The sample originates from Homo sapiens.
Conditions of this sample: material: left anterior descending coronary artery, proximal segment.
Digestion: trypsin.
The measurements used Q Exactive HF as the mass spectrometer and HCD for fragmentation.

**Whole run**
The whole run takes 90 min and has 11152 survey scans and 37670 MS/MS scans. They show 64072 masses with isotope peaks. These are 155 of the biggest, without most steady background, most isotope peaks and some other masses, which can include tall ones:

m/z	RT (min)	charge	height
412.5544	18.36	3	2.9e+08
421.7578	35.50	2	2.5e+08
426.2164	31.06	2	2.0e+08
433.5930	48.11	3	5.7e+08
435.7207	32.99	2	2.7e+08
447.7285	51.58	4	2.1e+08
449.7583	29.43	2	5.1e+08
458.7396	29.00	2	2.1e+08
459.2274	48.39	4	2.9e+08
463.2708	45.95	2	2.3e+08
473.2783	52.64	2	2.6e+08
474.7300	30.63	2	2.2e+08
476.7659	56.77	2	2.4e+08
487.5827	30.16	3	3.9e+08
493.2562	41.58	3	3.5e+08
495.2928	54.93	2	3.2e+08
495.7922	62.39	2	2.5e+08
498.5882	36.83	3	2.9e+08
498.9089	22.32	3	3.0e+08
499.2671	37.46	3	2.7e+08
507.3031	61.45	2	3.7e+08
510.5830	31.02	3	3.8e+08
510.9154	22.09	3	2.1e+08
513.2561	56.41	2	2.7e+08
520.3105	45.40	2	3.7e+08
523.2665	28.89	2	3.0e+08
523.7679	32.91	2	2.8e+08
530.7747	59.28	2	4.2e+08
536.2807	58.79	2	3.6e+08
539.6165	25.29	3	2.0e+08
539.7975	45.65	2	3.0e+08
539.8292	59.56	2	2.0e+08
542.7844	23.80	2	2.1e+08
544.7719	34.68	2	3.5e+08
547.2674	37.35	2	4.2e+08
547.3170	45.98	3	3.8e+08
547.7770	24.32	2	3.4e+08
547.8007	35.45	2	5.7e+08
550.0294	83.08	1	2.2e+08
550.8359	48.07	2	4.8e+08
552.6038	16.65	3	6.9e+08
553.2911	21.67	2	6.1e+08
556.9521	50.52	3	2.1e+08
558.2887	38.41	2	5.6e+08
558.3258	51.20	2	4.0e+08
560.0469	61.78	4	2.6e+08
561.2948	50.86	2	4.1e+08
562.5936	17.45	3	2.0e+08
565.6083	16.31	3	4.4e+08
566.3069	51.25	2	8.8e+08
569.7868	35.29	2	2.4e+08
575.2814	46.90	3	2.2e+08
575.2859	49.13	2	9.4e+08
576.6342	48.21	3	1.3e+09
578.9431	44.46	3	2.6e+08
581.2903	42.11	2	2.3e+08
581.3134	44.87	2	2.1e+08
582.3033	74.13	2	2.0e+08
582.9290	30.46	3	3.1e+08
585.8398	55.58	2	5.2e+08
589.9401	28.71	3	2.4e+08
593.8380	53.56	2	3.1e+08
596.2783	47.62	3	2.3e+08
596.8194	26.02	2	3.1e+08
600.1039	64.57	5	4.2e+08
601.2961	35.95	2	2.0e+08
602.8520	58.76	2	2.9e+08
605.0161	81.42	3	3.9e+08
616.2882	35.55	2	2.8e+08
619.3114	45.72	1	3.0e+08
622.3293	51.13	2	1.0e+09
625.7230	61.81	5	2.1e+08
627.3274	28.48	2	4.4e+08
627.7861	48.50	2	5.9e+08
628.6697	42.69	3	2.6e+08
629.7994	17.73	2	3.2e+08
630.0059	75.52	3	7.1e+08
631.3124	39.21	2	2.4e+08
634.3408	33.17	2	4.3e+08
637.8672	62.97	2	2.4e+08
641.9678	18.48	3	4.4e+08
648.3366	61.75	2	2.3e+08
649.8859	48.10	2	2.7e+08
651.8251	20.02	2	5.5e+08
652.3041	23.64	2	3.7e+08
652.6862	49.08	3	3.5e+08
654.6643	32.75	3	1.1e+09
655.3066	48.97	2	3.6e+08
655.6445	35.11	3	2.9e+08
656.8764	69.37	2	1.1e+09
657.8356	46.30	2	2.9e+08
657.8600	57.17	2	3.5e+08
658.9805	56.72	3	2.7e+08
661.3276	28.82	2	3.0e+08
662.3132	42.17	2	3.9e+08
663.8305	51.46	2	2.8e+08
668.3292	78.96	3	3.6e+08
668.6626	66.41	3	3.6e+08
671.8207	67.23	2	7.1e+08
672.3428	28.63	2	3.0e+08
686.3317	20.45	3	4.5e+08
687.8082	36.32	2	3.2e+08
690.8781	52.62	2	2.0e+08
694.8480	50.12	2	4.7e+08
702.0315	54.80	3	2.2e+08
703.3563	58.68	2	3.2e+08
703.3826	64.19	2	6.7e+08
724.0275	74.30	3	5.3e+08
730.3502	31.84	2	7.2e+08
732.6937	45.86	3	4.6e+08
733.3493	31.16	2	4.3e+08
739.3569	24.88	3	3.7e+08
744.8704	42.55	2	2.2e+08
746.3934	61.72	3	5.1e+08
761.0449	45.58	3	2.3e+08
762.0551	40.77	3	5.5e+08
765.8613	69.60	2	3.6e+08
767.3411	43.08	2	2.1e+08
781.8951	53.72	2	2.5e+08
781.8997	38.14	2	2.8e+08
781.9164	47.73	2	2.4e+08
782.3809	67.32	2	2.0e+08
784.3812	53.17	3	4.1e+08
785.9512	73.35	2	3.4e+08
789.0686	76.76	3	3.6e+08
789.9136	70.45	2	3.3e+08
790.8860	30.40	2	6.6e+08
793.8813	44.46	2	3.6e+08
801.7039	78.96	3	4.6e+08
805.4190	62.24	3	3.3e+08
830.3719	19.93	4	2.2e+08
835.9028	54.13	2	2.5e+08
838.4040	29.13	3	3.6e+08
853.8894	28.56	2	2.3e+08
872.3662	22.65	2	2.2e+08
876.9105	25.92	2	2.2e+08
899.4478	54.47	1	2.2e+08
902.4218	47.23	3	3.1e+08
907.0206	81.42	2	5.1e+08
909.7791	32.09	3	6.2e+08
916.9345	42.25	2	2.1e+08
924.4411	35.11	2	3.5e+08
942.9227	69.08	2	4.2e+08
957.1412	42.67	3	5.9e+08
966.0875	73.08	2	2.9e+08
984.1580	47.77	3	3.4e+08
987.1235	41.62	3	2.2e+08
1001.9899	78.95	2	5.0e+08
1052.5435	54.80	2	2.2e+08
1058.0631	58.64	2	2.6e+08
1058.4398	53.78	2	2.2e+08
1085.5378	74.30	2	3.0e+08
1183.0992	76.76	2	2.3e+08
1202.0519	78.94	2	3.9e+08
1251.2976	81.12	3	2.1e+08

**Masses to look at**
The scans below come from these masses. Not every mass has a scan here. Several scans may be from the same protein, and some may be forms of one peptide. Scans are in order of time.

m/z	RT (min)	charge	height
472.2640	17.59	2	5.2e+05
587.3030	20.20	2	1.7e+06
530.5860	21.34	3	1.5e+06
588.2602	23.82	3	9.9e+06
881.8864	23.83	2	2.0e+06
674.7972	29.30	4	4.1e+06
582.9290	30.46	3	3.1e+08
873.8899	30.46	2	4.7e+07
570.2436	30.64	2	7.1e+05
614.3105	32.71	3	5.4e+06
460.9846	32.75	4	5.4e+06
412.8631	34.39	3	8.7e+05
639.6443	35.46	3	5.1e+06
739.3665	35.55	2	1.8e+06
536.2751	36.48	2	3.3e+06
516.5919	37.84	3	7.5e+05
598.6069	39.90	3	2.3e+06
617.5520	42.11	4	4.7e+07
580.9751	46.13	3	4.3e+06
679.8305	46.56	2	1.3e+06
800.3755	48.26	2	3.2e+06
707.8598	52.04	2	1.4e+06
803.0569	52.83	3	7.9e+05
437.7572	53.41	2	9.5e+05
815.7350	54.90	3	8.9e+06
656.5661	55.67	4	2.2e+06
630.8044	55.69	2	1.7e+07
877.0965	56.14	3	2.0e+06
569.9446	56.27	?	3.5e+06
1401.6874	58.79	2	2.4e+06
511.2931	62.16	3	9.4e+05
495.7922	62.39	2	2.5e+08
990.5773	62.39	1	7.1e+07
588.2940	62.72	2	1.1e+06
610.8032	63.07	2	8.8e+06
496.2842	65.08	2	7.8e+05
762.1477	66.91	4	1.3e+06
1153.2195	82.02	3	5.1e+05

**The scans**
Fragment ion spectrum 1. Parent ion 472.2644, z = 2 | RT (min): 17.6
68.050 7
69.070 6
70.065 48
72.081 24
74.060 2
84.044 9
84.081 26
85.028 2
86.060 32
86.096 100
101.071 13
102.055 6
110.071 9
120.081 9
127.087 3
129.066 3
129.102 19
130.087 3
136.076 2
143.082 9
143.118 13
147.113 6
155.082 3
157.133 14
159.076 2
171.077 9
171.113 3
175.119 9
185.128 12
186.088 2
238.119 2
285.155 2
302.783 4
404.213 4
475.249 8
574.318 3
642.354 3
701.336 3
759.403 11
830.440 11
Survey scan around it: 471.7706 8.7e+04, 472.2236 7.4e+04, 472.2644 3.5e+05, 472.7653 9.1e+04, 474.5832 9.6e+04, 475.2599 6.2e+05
Candidates:
- IAGQVAAAN[+0.9840]K - 95%
Source protein: Small ribosomal subunit protein eS19 (RPS19, P39019)
Explained peaks:
- y1, 147.113
- y4, 404.213
- y5, 475.249
- y6, 574.318
- y8, 759.403
- y9, 830.440
- b2, 185.128
- y1-H2O, 129.102
- y1-NH3, 130.087
- a2, 157.133
- internal-AG, 129.066
- internal-AA, 143.082
- internal-VA-CO, 143.118
- internal-VA, 171.113
- internal-GQ, 186.088
- internal-GQV, 285.155
- V immonium, 72.081
- Q-NH3 immonium, 84.044
- K-NH3 immonium, 84.081
- L/I immonium, 86.096
- Q immonium, 101.071

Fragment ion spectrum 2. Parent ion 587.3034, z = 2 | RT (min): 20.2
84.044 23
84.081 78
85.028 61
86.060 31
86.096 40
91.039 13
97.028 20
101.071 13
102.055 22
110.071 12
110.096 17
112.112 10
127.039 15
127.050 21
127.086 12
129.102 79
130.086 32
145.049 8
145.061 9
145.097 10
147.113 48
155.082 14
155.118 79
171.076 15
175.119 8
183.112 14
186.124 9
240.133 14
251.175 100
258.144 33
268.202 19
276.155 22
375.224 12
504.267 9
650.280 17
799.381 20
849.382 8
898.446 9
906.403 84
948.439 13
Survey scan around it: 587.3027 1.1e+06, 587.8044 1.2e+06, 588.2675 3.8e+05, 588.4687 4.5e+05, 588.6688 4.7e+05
Candidates:
- [+26.0157]-LKGTEDEVEK - 85%
Source protein: Tropomyosin beta chain (TPM2, P07951)
Explained peaks:
- y1, 147.113
- y2, 276.155
- y3, 375.224
- y4, 504.267
- y7, 849.382
- y8, 906.403
- b2, 268.202
- b7, 799.381
- b8, 898.446
- y1-H2O, 129.102
- y1-NH3, 130.086
- y2-H2O, 258.144
- b2-NH3, 251.175
- a1, 112.112
- internal-KG, 186.124
- E-H2O immonium, 84.044
- K-NH3 immonium, 84.081
- L/I immonium, 86.096
- E immonium, 102.055

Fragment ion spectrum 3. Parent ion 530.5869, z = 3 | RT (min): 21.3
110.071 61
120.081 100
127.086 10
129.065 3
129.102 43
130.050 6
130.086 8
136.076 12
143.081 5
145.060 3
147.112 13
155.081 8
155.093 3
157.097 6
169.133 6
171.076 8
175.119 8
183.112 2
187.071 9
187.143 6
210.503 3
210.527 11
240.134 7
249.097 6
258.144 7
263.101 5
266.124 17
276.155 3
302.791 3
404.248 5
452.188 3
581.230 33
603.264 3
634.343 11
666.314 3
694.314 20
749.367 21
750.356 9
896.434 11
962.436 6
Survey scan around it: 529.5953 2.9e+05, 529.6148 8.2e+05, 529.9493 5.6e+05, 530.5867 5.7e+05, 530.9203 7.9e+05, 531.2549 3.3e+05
Candidates:
- HQEGEIFDTEKEK - 99%
Source protein: Large ribosomal subunit protein eL6 (RPL6, Q02878)
Explained peaks:
- y1, 147.112
- y2, 276.155
- y3, 404.248
- y5, 634.343
- y6, 749.367
- y7, 896.434
- b2, 266.124
- b4, 452.188
- b5, 581.230
- b6, 694.314
- y1-H2O, 129.102
- y1-NH3, 130.086
- y2-H2O, 258.144
- b2-NH3, 249.097
- internal-EG, 187.071
- internal-FD, 263.101
- H immonium, 110.071
- F immonium, 120.081

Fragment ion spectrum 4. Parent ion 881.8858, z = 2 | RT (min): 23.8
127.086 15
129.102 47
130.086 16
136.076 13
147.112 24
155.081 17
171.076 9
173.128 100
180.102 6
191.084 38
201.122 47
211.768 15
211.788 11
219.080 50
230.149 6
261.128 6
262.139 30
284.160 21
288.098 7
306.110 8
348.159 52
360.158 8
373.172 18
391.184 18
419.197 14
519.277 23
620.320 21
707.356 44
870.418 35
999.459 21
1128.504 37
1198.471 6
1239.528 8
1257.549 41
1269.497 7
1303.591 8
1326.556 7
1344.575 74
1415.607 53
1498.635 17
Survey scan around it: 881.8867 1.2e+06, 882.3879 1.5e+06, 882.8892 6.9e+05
Candidates:
- SLM[+15.9949]ASEEEYSTKEDK - 99%
Source protein: a variant or close relative of Tropomyosin beta chain (TPM2, P07951)
Explained peaks:
- y1, 147.112
- y2, 262.139
- y3, 391.184
- y4, 519.277
- y5, 620.320
- y6, 707.356
- y7, 870.418
- y8, 999.459
- y9, 1128.504
- y10, 1257.549
- y11, 1344.575
- y12, 1415.607
- b2, 201.122
- b3, 348.159
- b4, 419.197
- y1-H2O, 129.102
- y1-NH3, 130.086
- y3-H2O, 373.172
- y10-H2O, 1239.528
- y11-H2O, 1326.556
- b3-CH4SO, 284.160
- a2, 173.128
- internal-M[+15.9949]A-CO, 191.084
- internal-M[+15.9949]A, 219.080
- internal-TK, 230.149
- internal-LM[+15.9949], 261.128
- internal-M[+15.9949]AS-H2O, 288.098
- internal-M[+15.9949]AS, 306.110
- Y immonium, 136.076

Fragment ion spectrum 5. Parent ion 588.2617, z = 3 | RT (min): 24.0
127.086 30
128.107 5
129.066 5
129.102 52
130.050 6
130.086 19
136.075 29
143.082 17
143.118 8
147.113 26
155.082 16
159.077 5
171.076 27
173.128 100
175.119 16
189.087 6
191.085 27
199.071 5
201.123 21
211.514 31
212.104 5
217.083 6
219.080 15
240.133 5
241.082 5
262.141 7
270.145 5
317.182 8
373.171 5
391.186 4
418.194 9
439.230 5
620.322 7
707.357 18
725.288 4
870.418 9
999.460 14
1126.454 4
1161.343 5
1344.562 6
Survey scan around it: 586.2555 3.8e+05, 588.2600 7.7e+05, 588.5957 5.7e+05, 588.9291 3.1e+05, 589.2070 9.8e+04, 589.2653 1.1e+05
The same neutral mass as scan 4, in a different charge state and at about the same time. The peaks in common include scan 4's b2, y1, y2, y3, y5, y6, y7 and y8.
Candidates:
- SLM[+15.9949]ASEEEYSTKEDK - 99%
Source protein: a variant or close relative of Tropomyosin beta chain (TPM2, P07951)
Explained peaks:
- y1, 147.113
- y2, 262.141
- y3, 391.186
- y5, 620.322
- y6, 707.357
- y7, 870.418
- y8, 999.460
- b2, 201.123
- y1-H2O, 129.102
- y1-NH3, 130.086
- y3-H2O, 373.171
- a2, 173.128
- internal-AS, 159.077
- internal-ST-H2O, 171.076
- internal-ST, 189.087
- internal-M[+15.9949]A-CO, 191.085
- internal-SE-H2O, 199.071
- internal-SE, 217.083
- internal-M[+15.9949]A, 219.080
- internal-STK, 317.182
- Y immonium, 136.075

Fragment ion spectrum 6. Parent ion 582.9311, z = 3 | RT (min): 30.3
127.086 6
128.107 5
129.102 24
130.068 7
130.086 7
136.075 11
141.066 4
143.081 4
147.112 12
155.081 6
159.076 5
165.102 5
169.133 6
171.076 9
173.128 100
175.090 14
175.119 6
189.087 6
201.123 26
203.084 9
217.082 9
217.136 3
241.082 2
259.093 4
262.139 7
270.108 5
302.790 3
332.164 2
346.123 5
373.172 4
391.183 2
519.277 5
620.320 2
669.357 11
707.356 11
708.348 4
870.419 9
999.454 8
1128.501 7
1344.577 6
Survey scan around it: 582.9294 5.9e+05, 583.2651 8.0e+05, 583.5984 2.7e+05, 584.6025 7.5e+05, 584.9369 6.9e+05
Compared with scan 4, the neutral mass is about 15.99 Da lighter. The peaks in common include that scan's y3, y4, y5, y6, y7, y8, y9 and y11. Moved by the same mass: that scan's b3 to 332.164.
Candidates:
- SLMASEEEYSTKEDK - 99%
Source protein: a variant or close relative of Tropomyosin beta chain (TPM2, P07951)
Explained peaks:
- y1, 147.112
- y2, 262.139
- y3, 391.183
- y4, 519.277
- y5, 620.320
- y6, 707.356
- y7, 870.419
- y8, 999.454
- y9, 1128.501
- y11, 1344.577
- b2, 201.123
- b3, 332.164
- y1-H2O, 129.102
- y1-NH3, 130.086
- y3-H2O, 373.172
- a2, 173.128
- internal-AS-H2O, 141.066
- internal-AS, 159.076
- internal-ST-H2O, 171.076
- internal-MA-CO, 175.090
- internal-ST, 189.087
- internal-MA, 203.084
- internal-SE, 217.082
- internal-EE-H2O, 241.082
- internal-EE, 259.093
- internal-SEE, 346.123
- Y immonium, 136.075

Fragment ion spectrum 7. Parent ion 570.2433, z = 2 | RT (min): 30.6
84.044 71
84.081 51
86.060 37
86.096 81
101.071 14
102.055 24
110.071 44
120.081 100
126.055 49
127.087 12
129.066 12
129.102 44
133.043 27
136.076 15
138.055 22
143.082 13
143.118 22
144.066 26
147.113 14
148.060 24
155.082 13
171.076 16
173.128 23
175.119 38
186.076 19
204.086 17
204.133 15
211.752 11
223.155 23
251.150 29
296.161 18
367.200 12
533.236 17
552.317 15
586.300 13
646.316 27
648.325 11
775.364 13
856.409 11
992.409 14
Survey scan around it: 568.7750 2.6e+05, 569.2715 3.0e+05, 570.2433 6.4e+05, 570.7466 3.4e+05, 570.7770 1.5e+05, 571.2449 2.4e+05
Candidates:
- FGC[+57.0215]EIENN[+0.9840]R - 80%
Source protein: Zinc-alpha-2-glycoprotein (AZGP1, P25311), if the peptide is right
Explained peaks:
- y1, 175.119
- y4, 533.236
- y5, 646.316
- y6, 775.364
- y8, 992.409
- E-H2O immonium, 84.044
- L/I immonium, 86.096
- E immonium, 102.055
- F immonium, 120.081
- C(cam) immonium, 133.043

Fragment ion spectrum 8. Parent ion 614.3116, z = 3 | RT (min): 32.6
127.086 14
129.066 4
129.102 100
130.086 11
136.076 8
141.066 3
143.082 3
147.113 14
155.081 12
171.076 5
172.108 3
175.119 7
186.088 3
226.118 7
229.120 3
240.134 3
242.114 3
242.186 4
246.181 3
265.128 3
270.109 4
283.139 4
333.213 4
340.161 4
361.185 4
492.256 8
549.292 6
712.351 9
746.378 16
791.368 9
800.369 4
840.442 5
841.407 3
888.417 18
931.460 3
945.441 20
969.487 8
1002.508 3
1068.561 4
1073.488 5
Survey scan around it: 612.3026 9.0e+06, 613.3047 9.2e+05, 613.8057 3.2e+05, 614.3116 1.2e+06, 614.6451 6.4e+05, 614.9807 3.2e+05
Candidates:
- LKGTEDEVEKYSESVK - 99%
Source protein: Tropomyosin beta chain (TPM2, P07951)
Explained peaks:
- y1, 147.113
- y2, 246.181
- y3, 333.213
- y5, 549.292
- y6, 712.351
- y7, 840.442
- y8, 969.487
- y9, 1068.561
- y14²⁺, 800.369
- b2, 242.186
- y1-H2O, 129.102
- y1-NH3, 130.086
- y14-H2O²⁺, 791.368
- Y immonium, 136.076

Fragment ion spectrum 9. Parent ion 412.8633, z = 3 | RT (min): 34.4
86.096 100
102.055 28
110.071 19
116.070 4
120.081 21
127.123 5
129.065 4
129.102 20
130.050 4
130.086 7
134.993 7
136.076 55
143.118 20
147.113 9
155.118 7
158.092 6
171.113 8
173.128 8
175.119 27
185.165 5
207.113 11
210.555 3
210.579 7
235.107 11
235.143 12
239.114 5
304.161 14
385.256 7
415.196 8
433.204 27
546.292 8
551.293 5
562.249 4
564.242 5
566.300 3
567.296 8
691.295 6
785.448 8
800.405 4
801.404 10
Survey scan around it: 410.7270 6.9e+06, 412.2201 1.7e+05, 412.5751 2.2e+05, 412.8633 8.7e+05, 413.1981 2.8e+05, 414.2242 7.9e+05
Candidates:
- [+26.0157]-KYDEELEER - 60%
Source protein: Transgelin (TAGLN, Q01995), if the peptide is right
Explained peaks:
- y1, 175.119
- y2, 304.161
- y4, 546.292
- b1, 155.118
- b3, 433.204
- b4, 562.249
- b5, 691.295
- y1-NH3, 158.092
- b3-H2O, 415.196
- a1, 127.123
- L/I immonium, 86.096
- E immonium, 102.055
- Y immonium, 136.076

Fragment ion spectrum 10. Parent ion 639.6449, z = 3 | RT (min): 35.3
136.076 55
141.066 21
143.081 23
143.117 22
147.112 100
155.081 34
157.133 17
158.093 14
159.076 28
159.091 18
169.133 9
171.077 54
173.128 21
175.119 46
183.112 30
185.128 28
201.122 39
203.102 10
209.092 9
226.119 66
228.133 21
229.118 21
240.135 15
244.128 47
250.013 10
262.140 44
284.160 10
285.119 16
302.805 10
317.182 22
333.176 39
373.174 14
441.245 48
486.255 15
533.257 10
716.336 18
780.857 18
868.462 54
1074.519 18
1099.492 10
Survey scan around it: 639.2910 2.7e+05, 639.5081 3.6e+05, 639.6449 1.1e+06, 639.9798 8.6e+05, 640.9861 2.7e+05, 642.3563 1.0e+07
Candidates:
- LDKEN[+0.9840]AIDRAEQAEADK - 35%
- LDKEN[+0.9840]ALDRAEQAEADK - 35%
- LDKENAIDRAEQ[+0.9840]AEADK - 15%
Source protein: Tropomyosin beta chain (TPM2, P07951) (or a close relative)
Explained peaks under the best match:
- y1, 147.112
- y2, 262.140
- y3, 333.176
- y5, 533.257
- y13²⁺, 716.336
- y14²⁺, 780.857
- b2, 229.118
- b4, 486.255
- y2-H2O, 244.128
- a2, 201.122

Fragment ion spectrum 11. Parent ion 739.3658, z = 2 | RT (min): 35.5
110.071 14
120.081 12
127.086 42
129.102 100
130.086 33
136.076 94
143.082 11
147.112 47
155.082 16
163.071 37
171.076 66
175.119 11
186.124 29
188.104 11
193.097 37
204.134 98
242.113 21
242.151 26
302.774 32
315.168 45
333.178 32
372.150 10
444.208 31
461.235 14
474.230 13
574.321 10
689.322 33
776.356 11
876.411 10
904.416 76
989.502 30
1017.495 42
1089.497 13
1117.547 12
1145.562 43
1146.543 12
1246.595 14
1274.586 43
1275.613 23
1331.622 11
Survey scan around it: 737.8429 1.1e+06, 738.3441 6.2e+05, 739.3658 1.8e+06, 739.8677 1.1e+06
Candidates:
- [+26.0157]-REFTESQLQEGK - 55%
Source protein: Transgelin (TAGLN, Q01995), if the peptide is right
Explained peaks:
- y1, 147.112
- y2, 204.134
- y3, 333.178
- y4, 461.235
- y5, 574.321
- b5, 689.322
- b6, 776.356
- b7, 904.416
- b8, 1017.495
- b9, 1145.562
- b10, 1274.586
- b11, 1331.622
- y1-H2O, 129.102
- y1-NH3, 130.086
- y2-H2O, 186.124
- y3-H2O, 315.168
- y4-NH3, 444.208
- a8, 989.502
- internal-QL, 242.151
- F immonium, 120.081

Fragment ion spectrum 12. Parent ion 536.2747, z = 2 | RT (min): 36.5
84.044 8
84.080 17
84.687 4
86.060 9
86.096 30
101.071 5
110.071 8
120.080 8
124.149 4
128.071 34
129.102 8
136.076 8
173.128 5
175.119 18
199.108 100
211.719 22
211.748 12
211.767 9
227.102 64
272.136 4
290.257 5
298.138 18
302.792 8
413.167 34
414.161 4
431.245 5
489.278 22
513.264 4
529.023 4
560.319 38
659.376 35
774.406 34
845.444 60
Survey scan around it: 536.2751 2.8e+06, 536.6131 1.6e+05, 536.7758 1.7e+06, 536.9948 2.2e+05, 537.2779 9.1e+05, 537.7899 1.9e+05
Candidates:
- [+26.0157]-AEADVASLNR - 85%
Source protein: Tropomyosin beta chain (TPM2, P07951) (or a close relative)
Explained peaks:
- y1, 175.119
- y4, 489.278
- y5, 560.319
- y6, 659.376
- y7, 774.406
- y8, 845.444
- b2, 227.102
- b3, 298.138
- b4, 413.167
- y2-NH3, 272.136
- a2, 199.108
- E-H2O immonium, 84.044
- L/I immonium, 86.096

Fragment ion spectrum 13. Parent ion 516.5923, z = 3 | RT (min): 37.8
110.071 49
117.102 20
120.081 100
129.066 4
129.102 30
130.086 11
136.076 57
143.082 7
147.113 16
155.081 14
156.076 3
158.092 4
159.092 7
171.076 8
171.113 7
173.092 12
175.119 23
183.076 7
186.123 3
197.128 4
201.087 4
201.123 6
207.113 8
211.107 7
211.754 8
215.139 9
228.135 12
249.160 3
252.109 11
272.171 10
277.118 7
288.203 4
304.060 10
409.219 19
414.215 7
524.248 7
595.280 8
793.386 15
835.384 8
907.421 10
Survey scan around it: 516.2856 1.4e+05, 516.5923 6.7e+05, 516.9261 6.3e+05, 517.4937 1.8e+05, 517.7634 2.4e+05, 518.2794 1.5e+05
Candidates:
- VQIYHNPTAN[+0.9840]SFR - 99%
Source protein: Vasodilator-stimulated phosphoprotein (VASP, P50552)
Explained peaks:
- y1, 175.119
- y3, 409.219
- y4, 524.248
- y5, 595.280
- y7, 793.386
- y8, 907.421
- b2, 228.135
- y1-NH3, 158.092
- b2-NH3, 211.107
- internal-TA-H2O, 155.081
- internal-TA, 173.092
- internal-HN, 252.109
- internal-IYH, 414.215
- H immonium, 110.071
- F immonium, 120.081
- Y immonium, 136.076

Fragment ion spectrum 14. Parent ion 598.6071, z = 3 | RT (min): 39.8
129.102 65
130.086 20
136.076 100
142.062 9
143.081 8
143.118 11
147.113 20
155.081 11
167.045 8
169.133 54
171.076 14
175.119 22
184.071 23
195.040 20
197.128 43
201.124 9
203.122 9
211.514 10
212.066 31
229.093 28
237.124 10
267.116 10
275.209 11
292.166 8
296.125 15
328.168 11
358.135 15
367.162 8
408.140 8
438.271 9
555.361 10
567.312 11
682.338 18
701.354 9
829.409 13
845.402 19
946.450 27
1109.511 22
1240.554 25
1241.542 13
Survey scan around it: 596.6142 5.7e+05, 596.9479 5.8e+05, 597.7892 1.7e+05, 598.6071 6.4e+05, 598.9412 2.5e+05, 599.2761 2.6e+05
Candidates:
- NNEPVMYTYDEYKK - 99%
Source protein: Collagen alpha-1(VIII) chain (COL8A1, P27658)
Explained peaks:
- y1, 147.113
- y2, 275.209
- y3, 438.271
- y4, 567.312
- y5, 682.338
- y6, 845.402
- y7, 946.450
- y8, 1109.511
- y9, 1240.554
- b2, 229.093
- b3, 358.135
- y1-H2O, 129.102
- y1-NH3, 130.086
- b2-NH3, 212.066
- internal-PV-CO, 169.133
- internal-PV, 197.128
- internal-YK, 292.166
- internal-PVM, 328.168
- internal-YDE, 408.140
- Y immonium, 136.076

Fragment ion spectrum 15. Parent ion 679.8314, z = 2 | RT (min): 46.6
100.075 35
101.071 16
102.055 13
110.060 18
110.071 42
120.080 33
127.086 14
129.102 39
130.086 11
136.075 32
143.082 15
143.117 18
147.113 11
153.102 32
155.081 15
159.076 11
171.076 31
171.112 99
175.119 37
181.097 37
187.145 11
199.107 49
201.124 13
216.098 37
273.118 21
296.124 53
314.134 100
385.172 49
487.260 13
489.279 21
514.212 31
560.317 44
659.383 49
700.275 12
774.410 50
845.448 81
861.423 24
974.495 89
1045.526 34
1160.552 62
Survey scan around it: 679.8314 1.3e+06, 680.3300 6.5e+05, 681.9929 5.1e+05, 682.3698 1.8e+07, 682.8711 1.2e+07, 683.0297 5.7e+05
Relative to scan 12, the neutral mass is about 287.11 Da heavier. Recurring here: that scan's y1, y4, y5, y6, y7 and y8. Moved by the same mass: scan 12's b2 to 514.212 (b5 here), b4 to 700.275 (b7 here).
Candidates:
- [+26.0157]-ATDAEADVASLNR - 90%
Source protein: Tropomyosin beta chain (TPM2, P07951) (or a close relative)
Explained peaks:
- y1, 175.119
- y4, 489.279
- y5, 560.317
- y6, 659.383
- y7, 774.410
- y8, 845.448
- y9, 974.495
- y10, 1045.526
- y11, 1160.552
- b2, 199.107
- b3, 314.134
- b4, 385.172
- b5, 514.212
- b7, 700.275
- b2-H2O, 181.097
- b3-H2O, 296.124
- a2, 171.112
- internal-AS, 159.076
- internal-SL, 201.124
- E immonium, 102.055

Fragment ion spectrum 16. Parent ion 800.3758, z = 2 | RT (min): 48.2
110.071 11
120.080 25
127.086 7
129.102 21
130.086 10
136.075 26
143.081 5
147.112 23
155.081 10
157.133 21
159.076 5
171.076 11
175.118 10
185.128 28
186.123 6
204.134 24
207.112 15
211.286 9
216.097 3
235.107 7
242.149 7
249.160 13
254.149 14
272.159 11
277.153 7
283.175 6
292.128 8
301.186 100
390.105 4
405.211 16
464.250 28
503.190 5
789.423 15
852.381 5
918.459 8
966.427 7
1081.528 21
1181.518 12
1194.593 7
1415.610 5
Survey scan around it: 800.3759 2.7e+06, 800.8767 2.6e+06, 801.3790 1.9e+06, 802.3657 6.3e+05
Candidates:
- IASFSQNC[+57.0215]DIYPGK - 99%
Source protein: Kininogen-1 (KNG1, P01042)
Explained peaks:
- y1, 147.112
- y2, 204.134
- y3, 301.186
- y4, 464.250
- y7, 852.381
- y8, 966.427
- y10, 1181.518
- y12, 1415.610
- b2, 185.128
- b3, 272.159
- y1-H2O, 129.102
- y1-NH3, 130.086
- y2-H2O, 186.123
- y3-H2O, 283.175
- b3-H2O, 254.149
- a2, 157.133
- internal-PG-CO, 127.086
- internal-PG, 155.081
- internal-AS, 159.076
- internal-SF-CO, 207.112
- internal-SQ, 216.097
- internal-SF, 235.107
- internal-IY-CO, 249.160
- internal-IY, 277.153
- internal-NC[+57.0215]D, 390.105
- internal-NC[+57.0215]DI, 503.190
- F immonium, 120.080
- Y immonium, 136.075

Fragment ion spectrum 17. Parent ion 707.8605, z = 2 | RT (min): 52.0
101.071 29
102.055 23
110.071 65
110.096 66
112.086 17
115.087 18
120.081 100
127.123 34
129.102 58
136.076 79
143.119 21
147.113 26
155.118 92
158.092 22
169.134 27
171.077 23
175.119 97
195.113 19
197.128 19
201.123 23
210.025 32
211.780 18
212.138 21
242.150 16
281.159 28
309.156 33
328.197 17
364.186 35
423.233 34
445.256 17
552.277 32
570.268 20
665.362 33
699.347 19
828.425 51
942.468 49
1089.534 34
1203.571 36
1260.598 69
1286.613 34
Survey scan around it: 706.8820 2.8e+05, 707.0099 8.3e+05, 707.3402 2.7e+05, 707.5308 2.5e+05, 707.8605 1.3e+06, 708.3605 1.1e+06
Candidates:
- [+26.0157]-KGNFNYIEFTR - 90%
Source protein: Myosin regulatory light chain 12A (MYL12A, P19105) (or a close relative)
Explained peaks:
- y1, 175.119
- y3, 423.233
- y4, 552.277
- y5, 665.362
- y6, 828.425
- y7, 942.468
- y8, 1089.534
- y9, 1203.571
- y10, 1260.598
- b1, 155.118
- b2, 212.138
- y1-NH3, 158.092
- b2-NH3, 195.113
- b3-NH3, 309.156
- b5-NH3, 570.268
- a1, 127.123
- precursor-NH3²⁺, 699.347
- E immonium, 102.055
- R-NH3 immonium, 112.086
- F immonium, 120.081
- Y immonium, 136.076

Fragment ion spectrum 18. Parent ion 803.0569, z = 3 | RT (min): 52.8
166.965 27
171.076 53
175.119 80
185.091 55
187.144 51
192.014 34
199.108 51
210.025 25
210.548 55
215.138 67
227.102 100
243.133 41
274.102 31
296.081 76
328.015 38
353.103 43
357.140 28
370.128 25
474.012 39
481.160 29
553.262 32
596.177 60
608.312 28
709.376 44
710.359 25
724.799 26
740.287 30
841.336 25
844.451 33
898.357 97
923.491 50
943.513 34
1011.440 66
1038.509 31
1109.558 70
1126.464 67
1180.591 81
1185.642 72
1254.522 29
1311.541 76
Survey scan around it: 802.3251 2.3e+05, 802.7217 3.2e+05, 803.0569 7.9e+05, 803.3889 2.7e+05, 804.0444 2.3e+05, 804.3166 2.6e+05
Candidates:
- GN[+0.9840]TTTLISENGHAADTLTATNFR picked at isotope +1 - 90%
Source protein: Latent-transforming growth factor beta-binding protein 1 (LTBP1, Q14766)
Explained peaks:
- y1, 175.119
- y5, 608.312
- y8, 923.491
- y9, 1038.509
- y10, 1109.558
- y11, 1180.591
- b3, 274.102
- b4-H2O, 357.140

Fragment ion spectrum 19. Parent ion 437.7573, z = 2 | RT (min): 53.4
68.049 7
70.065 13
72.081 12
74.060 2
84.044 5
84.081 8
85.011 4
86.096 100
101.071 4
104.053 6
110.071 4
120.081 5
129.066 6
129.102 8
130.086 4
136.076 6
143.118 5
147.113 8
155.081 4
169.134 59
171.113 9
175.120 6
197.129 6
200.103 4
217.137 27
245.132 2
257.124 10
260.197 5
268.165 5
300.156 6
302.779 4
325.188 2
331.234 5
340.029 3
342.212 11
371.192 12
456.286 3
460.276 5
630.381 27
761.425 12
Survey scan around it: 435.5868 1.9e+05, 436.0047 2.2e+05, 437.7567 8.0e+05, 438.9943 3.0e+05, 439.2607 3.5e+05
Candidates:
- LMGLEALK - 99%
Source protein: T-complex protein 1 subunit epsilon (CCT5, P48643)
Explained peaks:
- y1, 147.113
- y2, 260.197
- y3, 331.234
- y4, 460.276
- y6, 630.381
- y7, 761.425
- b2, 245.132
- y1-H2O, 129.102
- y1-NH3, 130.086
- a2, 217.137
- internal-GL-CO, 143.118
- internal-GL, 171.113
- internal-GLE, 300.156
- internal-GLEA, 371.192
- E-H2O immonium, 84.044
- K-NH3 immonium, 84.081
- L/I immonium, 86.096
- M immonium, 104.053

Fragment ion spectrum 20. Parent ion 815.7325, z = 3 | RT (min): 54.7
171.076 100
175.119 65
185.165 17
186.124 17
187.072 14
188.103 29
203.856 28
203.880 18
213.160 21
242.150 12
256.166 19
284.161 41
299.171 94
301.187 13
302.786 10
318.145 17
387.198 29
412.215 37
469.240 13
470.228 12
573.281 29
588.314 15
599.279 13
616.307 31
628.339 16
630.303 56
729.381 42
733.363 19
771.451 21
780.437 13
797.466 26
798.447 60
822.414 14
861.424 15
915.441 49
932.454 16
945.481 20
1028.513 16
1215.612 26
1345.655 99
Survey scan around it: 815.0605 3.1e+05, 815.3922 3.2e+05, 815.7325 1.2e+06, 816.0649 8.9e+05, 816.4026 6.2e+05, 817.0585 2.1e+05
Candidates:
- GEP[+15.9949]GLQGFP[+15.9949]GKP[+15.9949]GFLGEVGPP[+15.9949]GMR - 30%
Source protein: Collagen alpha-1(VIII) chain (COL8A1, P27658), if the peptide is right
Explained peaks:
- y1, 175.119
- y5, 573.281
- y6, 630.303
- y9, 915.441
- y10, 1028.513
- y13, 1345.655
- y16²⁺, 822.414
- b2, 187.072
- b5, 470.228
- internal-P[+15.9949]GL, 284.161
- internal-GLQ, 299.171
- internal-GFP[+15.9949], 318.145
- internal-P[+15.9949]GLQG, 469.240
- internal-P[+15.9949]GLQGF, 616.307

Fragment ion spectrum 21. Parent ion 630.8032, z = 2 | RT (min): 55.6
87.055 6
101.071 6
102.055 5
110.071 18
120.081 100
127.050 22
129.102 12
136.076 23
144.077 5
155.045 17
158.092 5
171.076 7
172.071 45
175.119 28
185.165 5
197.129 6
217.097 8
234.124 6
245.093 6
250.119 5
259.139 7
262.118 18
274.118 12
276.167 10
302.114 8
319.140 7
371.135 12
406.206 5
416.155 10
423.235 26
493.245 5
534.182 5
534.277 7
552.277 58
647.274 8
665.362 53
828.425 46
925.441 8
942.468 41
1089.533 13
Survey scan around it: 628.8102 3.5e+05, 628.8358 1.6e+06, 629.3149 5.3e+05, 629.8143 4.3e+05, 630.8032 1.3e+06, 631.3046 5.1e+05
Relative to scan 17, the neutral mass is about 154.11 Da lighter. The peaks in common include that scan's y1, y3, y4, y5, y6, y7 and y8.
Candidates:
- GNFNYIEFTR - 99%
Source protein: Myosin regulatory light chain 12A (MYL12A, P19105) (or a close relative)
Explained peaks:
- y1, 175.119
- y2, 276.167
- y3, 423.235
- y4, 552.277
- y5, 665.362
- y6, 828.425
- y7, 942.468
- y8, 1089.533
- b2, 172.071
- b3, 319.140
- y1-NH3, 158.092
- y2-NH3, 259.139
- y3-NH3, 406.206
- y7-NH3, 925.441
- b2-NH3, 155.045
- b3-NH3, 302.114
- b4-NH3, 416.155
- a2, 144.077
- internal-NF-CO, 234.124
- internal-NF, 262.118
- N immonium, 87.055
- E immonium, 102.055
- F immonium, 120.081
- Y immonium, 136.076

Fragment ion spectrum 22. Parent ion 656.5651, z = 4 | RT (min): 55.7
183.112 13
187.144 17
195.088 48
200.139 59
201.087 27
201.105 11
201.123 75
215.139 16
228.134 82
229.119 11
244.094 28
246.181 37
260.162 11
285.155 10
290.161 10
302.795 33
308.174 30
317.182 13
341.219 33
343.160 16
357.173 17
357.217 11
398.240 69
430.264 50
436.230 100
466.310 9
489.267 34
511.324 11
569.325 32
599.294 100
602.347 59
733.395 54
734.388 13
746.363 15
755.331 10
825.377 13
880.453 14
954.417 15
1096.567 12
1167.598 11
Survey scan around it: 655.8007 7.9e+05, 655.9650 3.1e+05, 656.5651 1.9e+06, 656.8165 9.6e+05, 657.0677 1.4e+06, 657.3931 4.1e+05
Candidates:
- HGIQYFNNN[+0.9840]TQHSSLFMLNEVK picked at isotope +1 - 30%
- HGIQYFNN[+0.9840]NTQHSSLFMLNEVK picked at isotope +1 - 30%
- HGIQYFN[+0.9840]NNTQHSSLFMLNEVK picked at isotope +1 - 20%
- HGIQYFNNNTQ[+0.9840]HSSLFMLNEVK picked at isotope +1 - 10%
Source protein: Kininogen-1 (KNG1, P01042)
Explained peaks under the best match:
- y2, 246.181
- y4, 489.267
- y5, 602.347
- y6, 733.395
- y7, 880.453
- y10, 1167.598
- b2, 195.088
- b3, 308.174
- b4, 436.230
- b5, 599.294
- b6, 746.363
- y3-H2O, 357.217
- b3-H2O, 290.161
- internal-SL-H2O, 183.112
- internal-LN-CO, 200.139
- internal-SL, 201.123
- internal-LN, 228.134
- internal-EV, 229.119
- internal-NE, 244.094
- internal-NEV, 343.160

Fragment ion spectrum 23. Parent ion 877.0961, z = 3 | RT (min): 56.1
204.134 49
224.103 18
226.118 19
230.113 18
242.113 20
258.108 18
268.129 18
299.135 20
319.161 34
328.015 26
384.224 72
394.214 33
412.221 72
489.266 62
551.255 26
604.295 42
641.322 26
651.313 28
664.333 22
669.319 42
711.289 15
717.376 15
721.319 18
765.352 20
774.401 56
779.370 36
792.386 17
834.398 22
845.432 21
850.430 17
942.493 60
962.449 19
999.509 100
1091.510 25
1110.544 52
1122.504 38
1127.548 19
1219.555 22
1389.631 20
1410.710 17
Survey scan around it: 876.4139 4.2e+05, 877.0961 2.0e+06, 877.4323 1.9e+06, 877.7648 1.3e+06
Candidates:
- GPSGLP[+15.9949]GSP[+15.9949]GP[+15.9949]P[+15.9949]GPP[+15.9949]GIQGPAGLDGLDGK - 60%
- GPSGLP[+15.9949]GSP[+15.9949]GPP[+15.9949]GP[+15.9949]P[+15.9949]GIQGPAGLDGLDGK - 10%
Source protein: Collagen alpha-1(XVI) chain (COL16A1, Q07092), if the peptide is right
Explained peaks under the best match:
- y2, 204.134
- y3, 319.161
- y5, 489.266
- y6, 604.295
- y7, 717.376
- y8, 774.401
- y9, 845.432
- y10, 942.493
- y11, 999.509
- y15, 1410.710
- b3, 242.113
- b4, 299.135
- b5, 412.221
- b8, 669.319
- b13, 1122.504
- b14, 1219.555
- b16, 1389.631
- y12-NH3, 1110.544
- b3-H2O, 224.103
- b5-H2O, 394.214
- b8-H2O, 651.313
- a5, 384.224
- a8, 641.322
- internal-GPA, 226.118
- internal-P[+15.9949]GS, 258.108
- internal-P[+15.9949]GP, 268.129

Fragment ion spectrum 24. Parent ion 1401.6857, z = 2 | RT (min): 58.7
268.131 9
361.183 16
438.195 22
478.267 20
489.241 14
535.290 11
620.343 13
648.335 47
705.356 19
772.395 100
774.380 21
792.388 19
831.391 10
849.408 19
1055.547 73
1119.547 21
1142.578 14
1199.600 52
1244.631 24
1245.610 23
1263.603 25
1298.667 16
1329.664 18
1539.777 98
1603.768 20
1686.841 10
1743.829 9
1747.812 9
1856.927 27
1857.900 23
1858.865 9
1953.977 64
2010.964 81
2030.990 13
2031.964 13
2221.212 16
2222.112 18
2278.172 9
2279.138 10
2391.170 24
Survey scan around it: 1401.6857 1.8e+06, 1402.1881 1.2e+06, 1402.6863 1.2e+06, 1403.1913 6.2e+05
Candidates:
- GSP[+15.9949]GPP[+15.9949]GPIGPP[+15.9949]GFP[+15.9949]GAVGSP[+15.9949]GLP[+15.9949]GLQGER - 65%
Source protein: Collagen alpha-1(XVI) chain (COL16A1, Q07092), if the peptide is right
Explained peaks:
- y3, 361.183
- y4, 489.241
- y7, 772.395
- y10, 1055.547
- y11, 1142.578
- y12, 1199.600
- y13, 1298.667
- y16, 1539.777
- y17, 1686.841
- y19, 1856.927
- y20, 1953.977
- y21, 2010.964
- y24, 2278.172
- y25, 2391.170
- y26²⁺, 1244.631
- y28²⁺, 1329.664
- b9, 792.388
- b10, 849.408
- b14, 1263.603
- b18, 1603.768
- b20, 1747.812
- b23, 2030.990
- y15-NH3²⁺, 705.356
- b9-H2O, 774.380
- b10-H2O, 831.391
- internal-P[+15.9949]GP, 268.131
- internal-P[+15.9949]GPP[+15.9949]G, 438.195
- internal-PP[+15.9949]GPI, 478.267
- internal-PP[+15.9949]GPIG, 535.290

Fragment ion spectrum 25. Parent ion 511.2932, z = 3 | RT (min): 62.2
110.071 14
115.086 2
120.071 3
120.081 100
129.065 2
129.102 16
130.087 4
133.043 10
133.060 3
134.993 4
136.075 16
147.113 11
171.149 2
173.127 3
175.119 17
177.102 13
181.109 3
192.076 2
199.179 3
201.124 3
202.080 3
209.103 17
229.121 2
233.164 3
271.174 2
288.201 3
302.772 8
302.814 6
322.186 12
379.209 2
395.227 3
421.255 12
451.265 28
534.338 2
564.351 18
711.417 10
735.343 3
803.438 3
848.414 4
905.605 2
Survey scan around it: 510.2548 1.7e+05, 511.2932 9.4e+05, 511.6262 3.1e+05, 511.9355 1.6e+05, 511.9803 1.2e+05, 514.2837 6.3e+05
Candidates:
- AHLVIEGTFIYLR - 99%
Source protein: Collagen alpha-1(XV) chain (COL15A1, P39059)
Explained peaks:
- y1, 175.119
- y2, 288.201
- y3, 451.265
- y4, 564.351
- y5, 711.417
- b2, 209.103
- b3, 322.186
- b4, 421.255
- b5, 534.338
- y2-NH3, 271.174
- b8-H2O, 803.438
- a2, 181.109
- H immonium, 110.071
- F immonium, 120.081
- Y immonium, 136.075

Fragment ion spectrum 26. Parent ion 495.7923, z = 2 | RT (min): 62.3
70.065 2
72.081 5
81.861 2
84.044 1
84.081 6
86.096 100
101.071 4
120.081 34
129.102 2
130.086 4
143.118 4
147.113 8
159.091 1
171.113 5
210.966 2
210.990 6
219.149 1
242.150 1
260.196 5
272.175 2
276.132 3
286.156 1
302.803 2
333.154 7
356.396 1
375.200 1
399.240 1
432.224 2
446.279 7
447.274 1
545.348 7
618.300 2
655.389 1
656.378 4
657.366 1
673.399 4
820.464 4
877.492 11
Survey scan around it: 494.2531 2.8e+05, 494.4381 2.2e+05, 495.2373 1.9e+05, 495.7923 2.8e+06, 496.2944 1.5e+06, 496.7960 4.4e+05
Candidates:
- LGFQVWLK - 99%
Source protein: Transgelin (TAGLN, Q01995)
Explained peaks:
- y1, 147.113
- y2, 260.196
- y3, 446.279
- y4, 545.348
- y5, 673.399
- y6, 820.464
- y7, 877.492
- b2, 171.113
- y1-H2O, 129.102
- y1-NH3, 130.086
- y5-NH3, 656.378
- a2, 143.118
- internal-FQ, 276.132
- internal-VW, 286.156
- internal-GFQ, 333.154
- internal-FQV, 375.200
- internal-VWL, 399.240
- internal-GFQV, 432.224
- V immonium, 72.081
- Q-NH3 immonium, 84.044
- K-NH3 immonium, 84.081
- L/I immonium, 86.096
- Q immonium, 101.071
- F immonium, 120.081
- W immonium, 159.091

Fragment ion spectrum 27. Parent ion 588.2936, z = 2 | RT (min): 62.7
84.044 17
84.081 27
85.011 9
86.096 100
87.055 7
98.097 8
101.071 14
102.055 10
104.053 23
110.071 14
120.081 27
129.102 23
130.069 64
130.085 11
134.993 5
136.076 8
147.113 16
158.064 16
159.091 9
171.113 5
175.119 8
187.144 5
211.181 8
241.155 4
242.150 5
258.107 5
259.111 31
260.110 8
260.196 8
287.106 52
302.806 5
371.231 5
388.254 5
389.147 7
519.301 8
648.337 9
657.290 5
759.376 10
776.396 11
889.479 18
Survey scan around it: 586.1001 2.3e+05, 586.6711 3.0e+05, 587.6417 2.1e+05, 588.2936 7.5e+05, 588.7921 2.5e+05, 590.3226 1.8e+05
Candidates:
- [+26.0157]-MELQEMQLK - 45%
- [+26.0157]-MEIQEMQLK - 45%
Source protein: Tropomyosin beta chain (TPM2, P07951) (or a close relative)
Explained peaks under the best match:
- y1, 147.113
- y2, 260.196
- y3, 388.254
- y4, 519.301
- y5, 648.337
- y6, 776.396
- y7, 889.479
- b1, 158.064
- b2, 287.106
- b5, 657.290
- y1-H2O, 129.102
- y1-NH3, 130.085
- y3-NH3, 371.231
- y6-NH3, 759.376
- a1, 130.069
- a2, 259.111
- internal-LQ, 242.150
- internal-QE, 258.107
- internal-QEM, 389.147
- E-H2O immonium, 84.044
- K-NH3 immonium, 84.081
- L/I immonium, 86.096
- Q immonium, 101.071
- E immonium, 102.055
- M immonium, 104.053

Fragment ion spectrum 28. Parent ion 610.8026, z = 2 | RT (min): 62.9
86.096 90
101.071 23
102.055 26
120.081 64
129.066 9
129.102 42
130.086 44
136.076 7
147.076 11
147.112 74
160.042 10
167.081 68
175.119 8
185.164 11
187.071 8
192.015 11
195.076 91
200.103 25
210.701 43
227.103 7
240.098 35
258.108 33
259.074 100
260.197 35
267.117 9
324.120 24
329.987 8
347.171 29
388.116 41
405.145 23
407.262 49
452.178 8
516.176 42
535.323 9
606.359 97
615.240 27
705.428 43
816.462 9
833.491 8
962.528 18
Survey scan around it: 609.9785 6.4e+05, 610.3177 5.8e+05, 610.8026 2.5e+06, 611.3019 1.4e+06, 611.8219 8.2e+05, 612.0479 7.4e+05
Candidates:
- [-17.0265]-QM[+15.9949]EQVAQFLK - 99%
Source protein: Transgelin (TAGLN, Q01995)
Explained peaks:
- y1, 147.112
- y2, 260.197
- y3, 407.262
- y4, 535.323
- y5, 606.359
- y6, 705.428
- y7, 833.491
- y8, 962.528
- b2, 259.074
- b3, 388.116
- b4, 516.176
- b5, 615.240
- y1-H2O, 129.102
- y1-NH3, 130.086
- y7-NH3, 816.462
- b2-CH4SO, 195.076
- b3-CH4SO, 324.120
- b4-CH4SO, 452.178
- internal-AQ, 200.103
- internal-EQ-H2O, 240.098
- internal-EQ, 258.108
- internal-AQF, 347.171
- internal-M[+15.9949]EQ, 405.145
- L/I immonium, 86.096
- Q immonium, 101.071
- E immonium, 102.055
- F immonium, 120.081

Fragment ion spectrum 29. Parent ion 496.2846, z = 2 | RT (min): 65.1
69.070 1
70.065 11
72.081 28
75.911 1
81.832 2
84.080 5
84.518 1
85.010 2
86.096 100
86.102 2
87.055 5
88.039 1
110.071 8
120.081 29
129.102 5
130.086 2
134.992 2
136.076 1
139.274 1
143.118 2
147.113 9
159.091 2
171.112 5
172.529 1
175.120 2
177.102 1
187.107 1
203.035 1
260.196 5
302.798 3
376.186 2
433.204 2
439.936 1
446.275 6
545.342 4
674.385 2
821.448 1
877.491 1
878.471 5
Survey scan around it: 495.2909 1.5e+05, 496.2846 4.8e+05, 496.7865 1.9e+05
Compared with scan 26, the neutral mass is about 0.98 Da heavier. Recurring here: that scan's b2, y1, y2, y3 and y4. Shifted by that mass: that scan's y5 to 674.385, y6 to 821.448, y7 to 878.471.
Candidates:
- LGFQ[+0.9840]VWLK - 99%
Source protein: Transgelin (TAGLN, Q01995)
Explained peaks:
- y1, 147.113
- y2, 260.196
- y3, 446.275
- y4, 545.342
- y5, 674.385
- y6, 821.448
- y7, 878.471
- b2, 171.112
- y1-H2O, 129.102
- y1-NH3, 130.086
- a2, 143.118
- internal-FQ[+0.9840]V, 376.186
- internal-GFQ[+0.9840]V, 433.204
- V immonium, 72.081
- K-NH3 immonium, 84.080
- L/I immonium, 86.096
- F immonium, 120.081
- W immonium, 159.091

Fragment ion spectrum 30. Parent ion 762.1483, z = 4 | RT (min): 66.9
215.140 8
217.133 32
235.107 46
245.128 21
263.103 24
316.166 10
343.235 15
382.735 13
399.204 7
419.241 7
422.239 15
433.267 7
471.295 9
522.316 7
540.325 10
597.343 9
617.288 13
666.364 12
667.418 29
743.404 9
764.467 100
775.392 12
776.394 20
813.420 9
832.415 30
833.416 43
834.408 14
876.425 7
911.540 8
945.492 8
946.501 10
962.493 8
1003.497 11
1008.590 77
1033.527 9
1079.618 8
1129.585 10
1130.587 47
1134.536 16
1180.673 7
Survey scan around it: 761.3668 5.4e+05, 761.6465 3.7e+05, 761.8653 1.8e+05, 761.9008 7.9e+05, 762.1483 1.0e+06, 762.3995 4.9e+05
Candidates:
- KGKN[+0.9840]GGPAYEMPAFTAELTAPFPPVGAPVK picked at isotope +2 - 90%
Source protein: Collagen alpha-1(VIII) chain (COL8A1, P27658)
Explained peaks:
- y3, 343.235
- y5, 471.295
- y7, 667.418
- y8, 764.467
- y8²⁺, 382.735
- y9, 911.540
- y10, 1008.590
- y11, 1079.618
- y11²⁺, 540.325
- y12, 1180.673
- b10, 1003.497
- b11, 1134.536
- internal-LT, 215.140
- internal-PF-CO, 217.133
- internal-AY, 235.107
- internal-PF, 245.128
- internal-PAF, 316.166
- internal-PPVGA, 422.239

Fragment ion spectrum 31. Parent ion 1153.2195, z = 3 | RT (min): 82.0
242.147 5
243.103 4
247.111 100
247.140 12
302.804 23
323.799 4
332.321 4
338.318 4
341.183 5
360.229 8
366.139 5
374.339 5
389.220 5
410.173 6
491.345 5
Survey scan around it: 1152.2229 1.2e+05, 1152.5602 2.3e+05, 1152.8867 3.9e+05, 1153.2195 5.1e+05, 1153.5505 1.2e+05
Candidates:
- VFLQMPSEQAAGLYAGQYVHSSFSGYLLYPM picked at isotope +3 - 30%
- VFLQ[+0.9840]MPSEQAAGLYAGQYVHSSFSGYLLYPM picked at isotope +2 - 10%
- VFLQMPSEQAAGLYAGQ[+0.9840]YVHSSFSGYLLYPM picked at isotope +2 - 10%
- VFLQMPSEQ[+0.9840]AAGLYAGQYVHSSFSGYLLYPM picked at isotope +2 - 10%
Source protein: Collagen alpha-1(VIII) chain (COL8A1, P27658), if the peptide is right
Explained peaks under the best match:
- y2, 247.111
- y3, 410.173
- b2, 247.140
- b3, 360.229
- internal-FLQ, 389.220

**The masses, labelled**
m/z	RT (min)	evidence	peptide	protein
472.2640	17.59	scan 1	IAGQVAAAN[+0.9840]K	RPS19
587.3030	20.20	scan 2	[+26.0157]-LKGTEDEVEK	TPM2
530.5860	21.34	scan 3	HQEGEIFDTEKEK	RPL6
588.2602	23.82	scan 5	SLM[+15.9949]ASEEEYSTKEDK	a variant or close relative of TPM2
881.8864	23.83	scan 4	SLM[+15.9949]ASEEEYSTKEDK	a variant or close relative of TPM2
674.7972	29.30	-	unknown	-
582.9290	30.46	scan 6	SLMASEEEYSTKEDK	a variant or close relative of TPM2
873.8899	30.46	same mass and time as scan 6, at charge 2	SLMASEEEYSTKEDK	a variant or close relative of TPM2
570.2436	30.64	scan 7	FGC[+57.0215]EIENN[+0.9840]R (uncertain)	AZGP1, if the peptide is right
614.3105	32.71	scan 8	LKGTEDEVEKYSESVK	TPM2
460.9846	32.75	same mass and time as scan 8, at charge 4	LKGTEDEVEKYSESVK	TPM2
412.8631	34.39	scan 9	[+26.0157]-KYDEELEER (uncertain)	TAGLN, if the peptide is right
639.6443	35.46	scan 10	LDKEN[+0.9840]AIDRAEQAEADK (site uncertain)	TPM2 (or a close relative)
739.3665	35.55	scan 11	[+26.0157]-REFTESQLQEGK (uncertain)	TAGLN, if the peptide is right
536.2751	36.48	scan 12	[+26.0157]-AEADVASLNR	TPM2 (or a close relative)
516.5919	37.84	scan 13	VQIYHNPTAN[+0.9840]SFR	VASP
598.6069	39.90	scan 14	NNEPVMYTYDEYKK	COL8A1
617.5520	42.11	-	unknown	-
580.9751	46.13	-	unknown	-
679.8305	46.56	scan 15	[+26.0157]-ATDAEADVASLNR	TPM2 (or a close relative)
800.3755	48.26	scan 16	IASFSQNC[+57.0215]DIYPGK	KNG1
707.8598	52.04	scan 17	[+26.0157]-KGNFNYIEFTR	MYL12A (or a close relative)
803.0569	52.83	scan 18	GN[+0.9840]TTTLISENGHAADTLTATNFR picked at isotope +1	LTBP1
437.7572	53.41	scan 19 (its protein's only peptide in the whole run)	LMGLEALK	CCT5 (rests on one peptide)
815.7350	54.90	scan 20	GEP[+15.9949]GLQGFP[+15.9949]GKP[+15.9949]GFLGEVGPP[+15.9949]GMR (only a guess)	COL8A1, if the peptide is right
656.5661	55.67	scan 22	HGIQYFNNN[+0.9840]TQHSSLFMLNEVK picked at isotope +1 (uncertain)	KNG1
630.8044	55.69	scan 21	GNFNYIEFTR	MYL12A (or a close relative)
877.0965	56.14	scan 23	GPSGLP[+15.9949]GSP[+15.9949]GP[+15.9949]P[+15.9949]GPP[+15.9949]GIQGPAGLDGLDGK (uncertain)	COL16A1, if the peptide is right
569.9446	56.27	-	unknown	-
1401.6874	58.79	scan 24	GSP[+15.9949]GPP[+15.9949]GPIGPP[+15.9949]GFP[+15.9949]GAVGSP[+15.9949]GLP[+15.9949]GLQGER (uncertain)	COL16A1, if the peptide is right
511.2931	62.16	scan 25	AHLVIEGTFIYLR	COL15A1
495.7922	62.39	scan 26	LGFQVWLK	TAGLN
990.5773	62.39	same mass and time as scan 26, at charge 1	LGFQVWLK	TAGLN
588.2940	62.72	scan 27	[+26.0157]-MELQEMQLK (I or L uncertain)	TPM2 (or a close relative)
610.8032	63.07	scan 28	[-17.0265]-QM[+15.9949]EQVAQFLK	TAGLN
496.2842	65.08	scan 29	LGFQ[+0.9840]VWLK	TAGLN
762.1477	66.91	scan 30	KGKN[+0.9840]GGPAYEMPAFTAELTAPFPPVGAPVK picked at isotope +2	COL8A1
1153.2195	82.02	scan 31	VFLQMPSEQAAGLYAGQYVHSSFSGYLLYPM picked at isotope +3 (only a guess)	COL8A1, if the peptide is right

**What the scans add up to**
- Scans 2, 4, 5, 6, 8, 10, 12, 15 and 27: 7 peptides of Tropomyosin beta chain (TPM2, P07951) or of its close relatives.
- Scans 14 and 30: 2 peptides of Collagen alpha-1(VIII) chain (COL8A1, P27658). These scans cover residues 605-634 and 681-694 of its 744 residues. Scans 20 and 31 may belong here too.
- Scans 16 and 22: 2 peptides of Kininogen-1 (KNG1, P01042). These scans cover residues 162-183 and 241-254 of its 644 residues.
- Scans 17 and 21: 2 peptides of Myosin regulatory light chain 12A (MYL12A, P19105). These scans cover residues 150-160 of its 171 residues. Each could also come from a close relative.
- Scans 26, 28 and 29: 2 peptides of Transgelin (TAGLN, Q01995). These scans cover residues 50-57 and 90-99 of its 201 residues. Scans 9 and 11 may belong here too.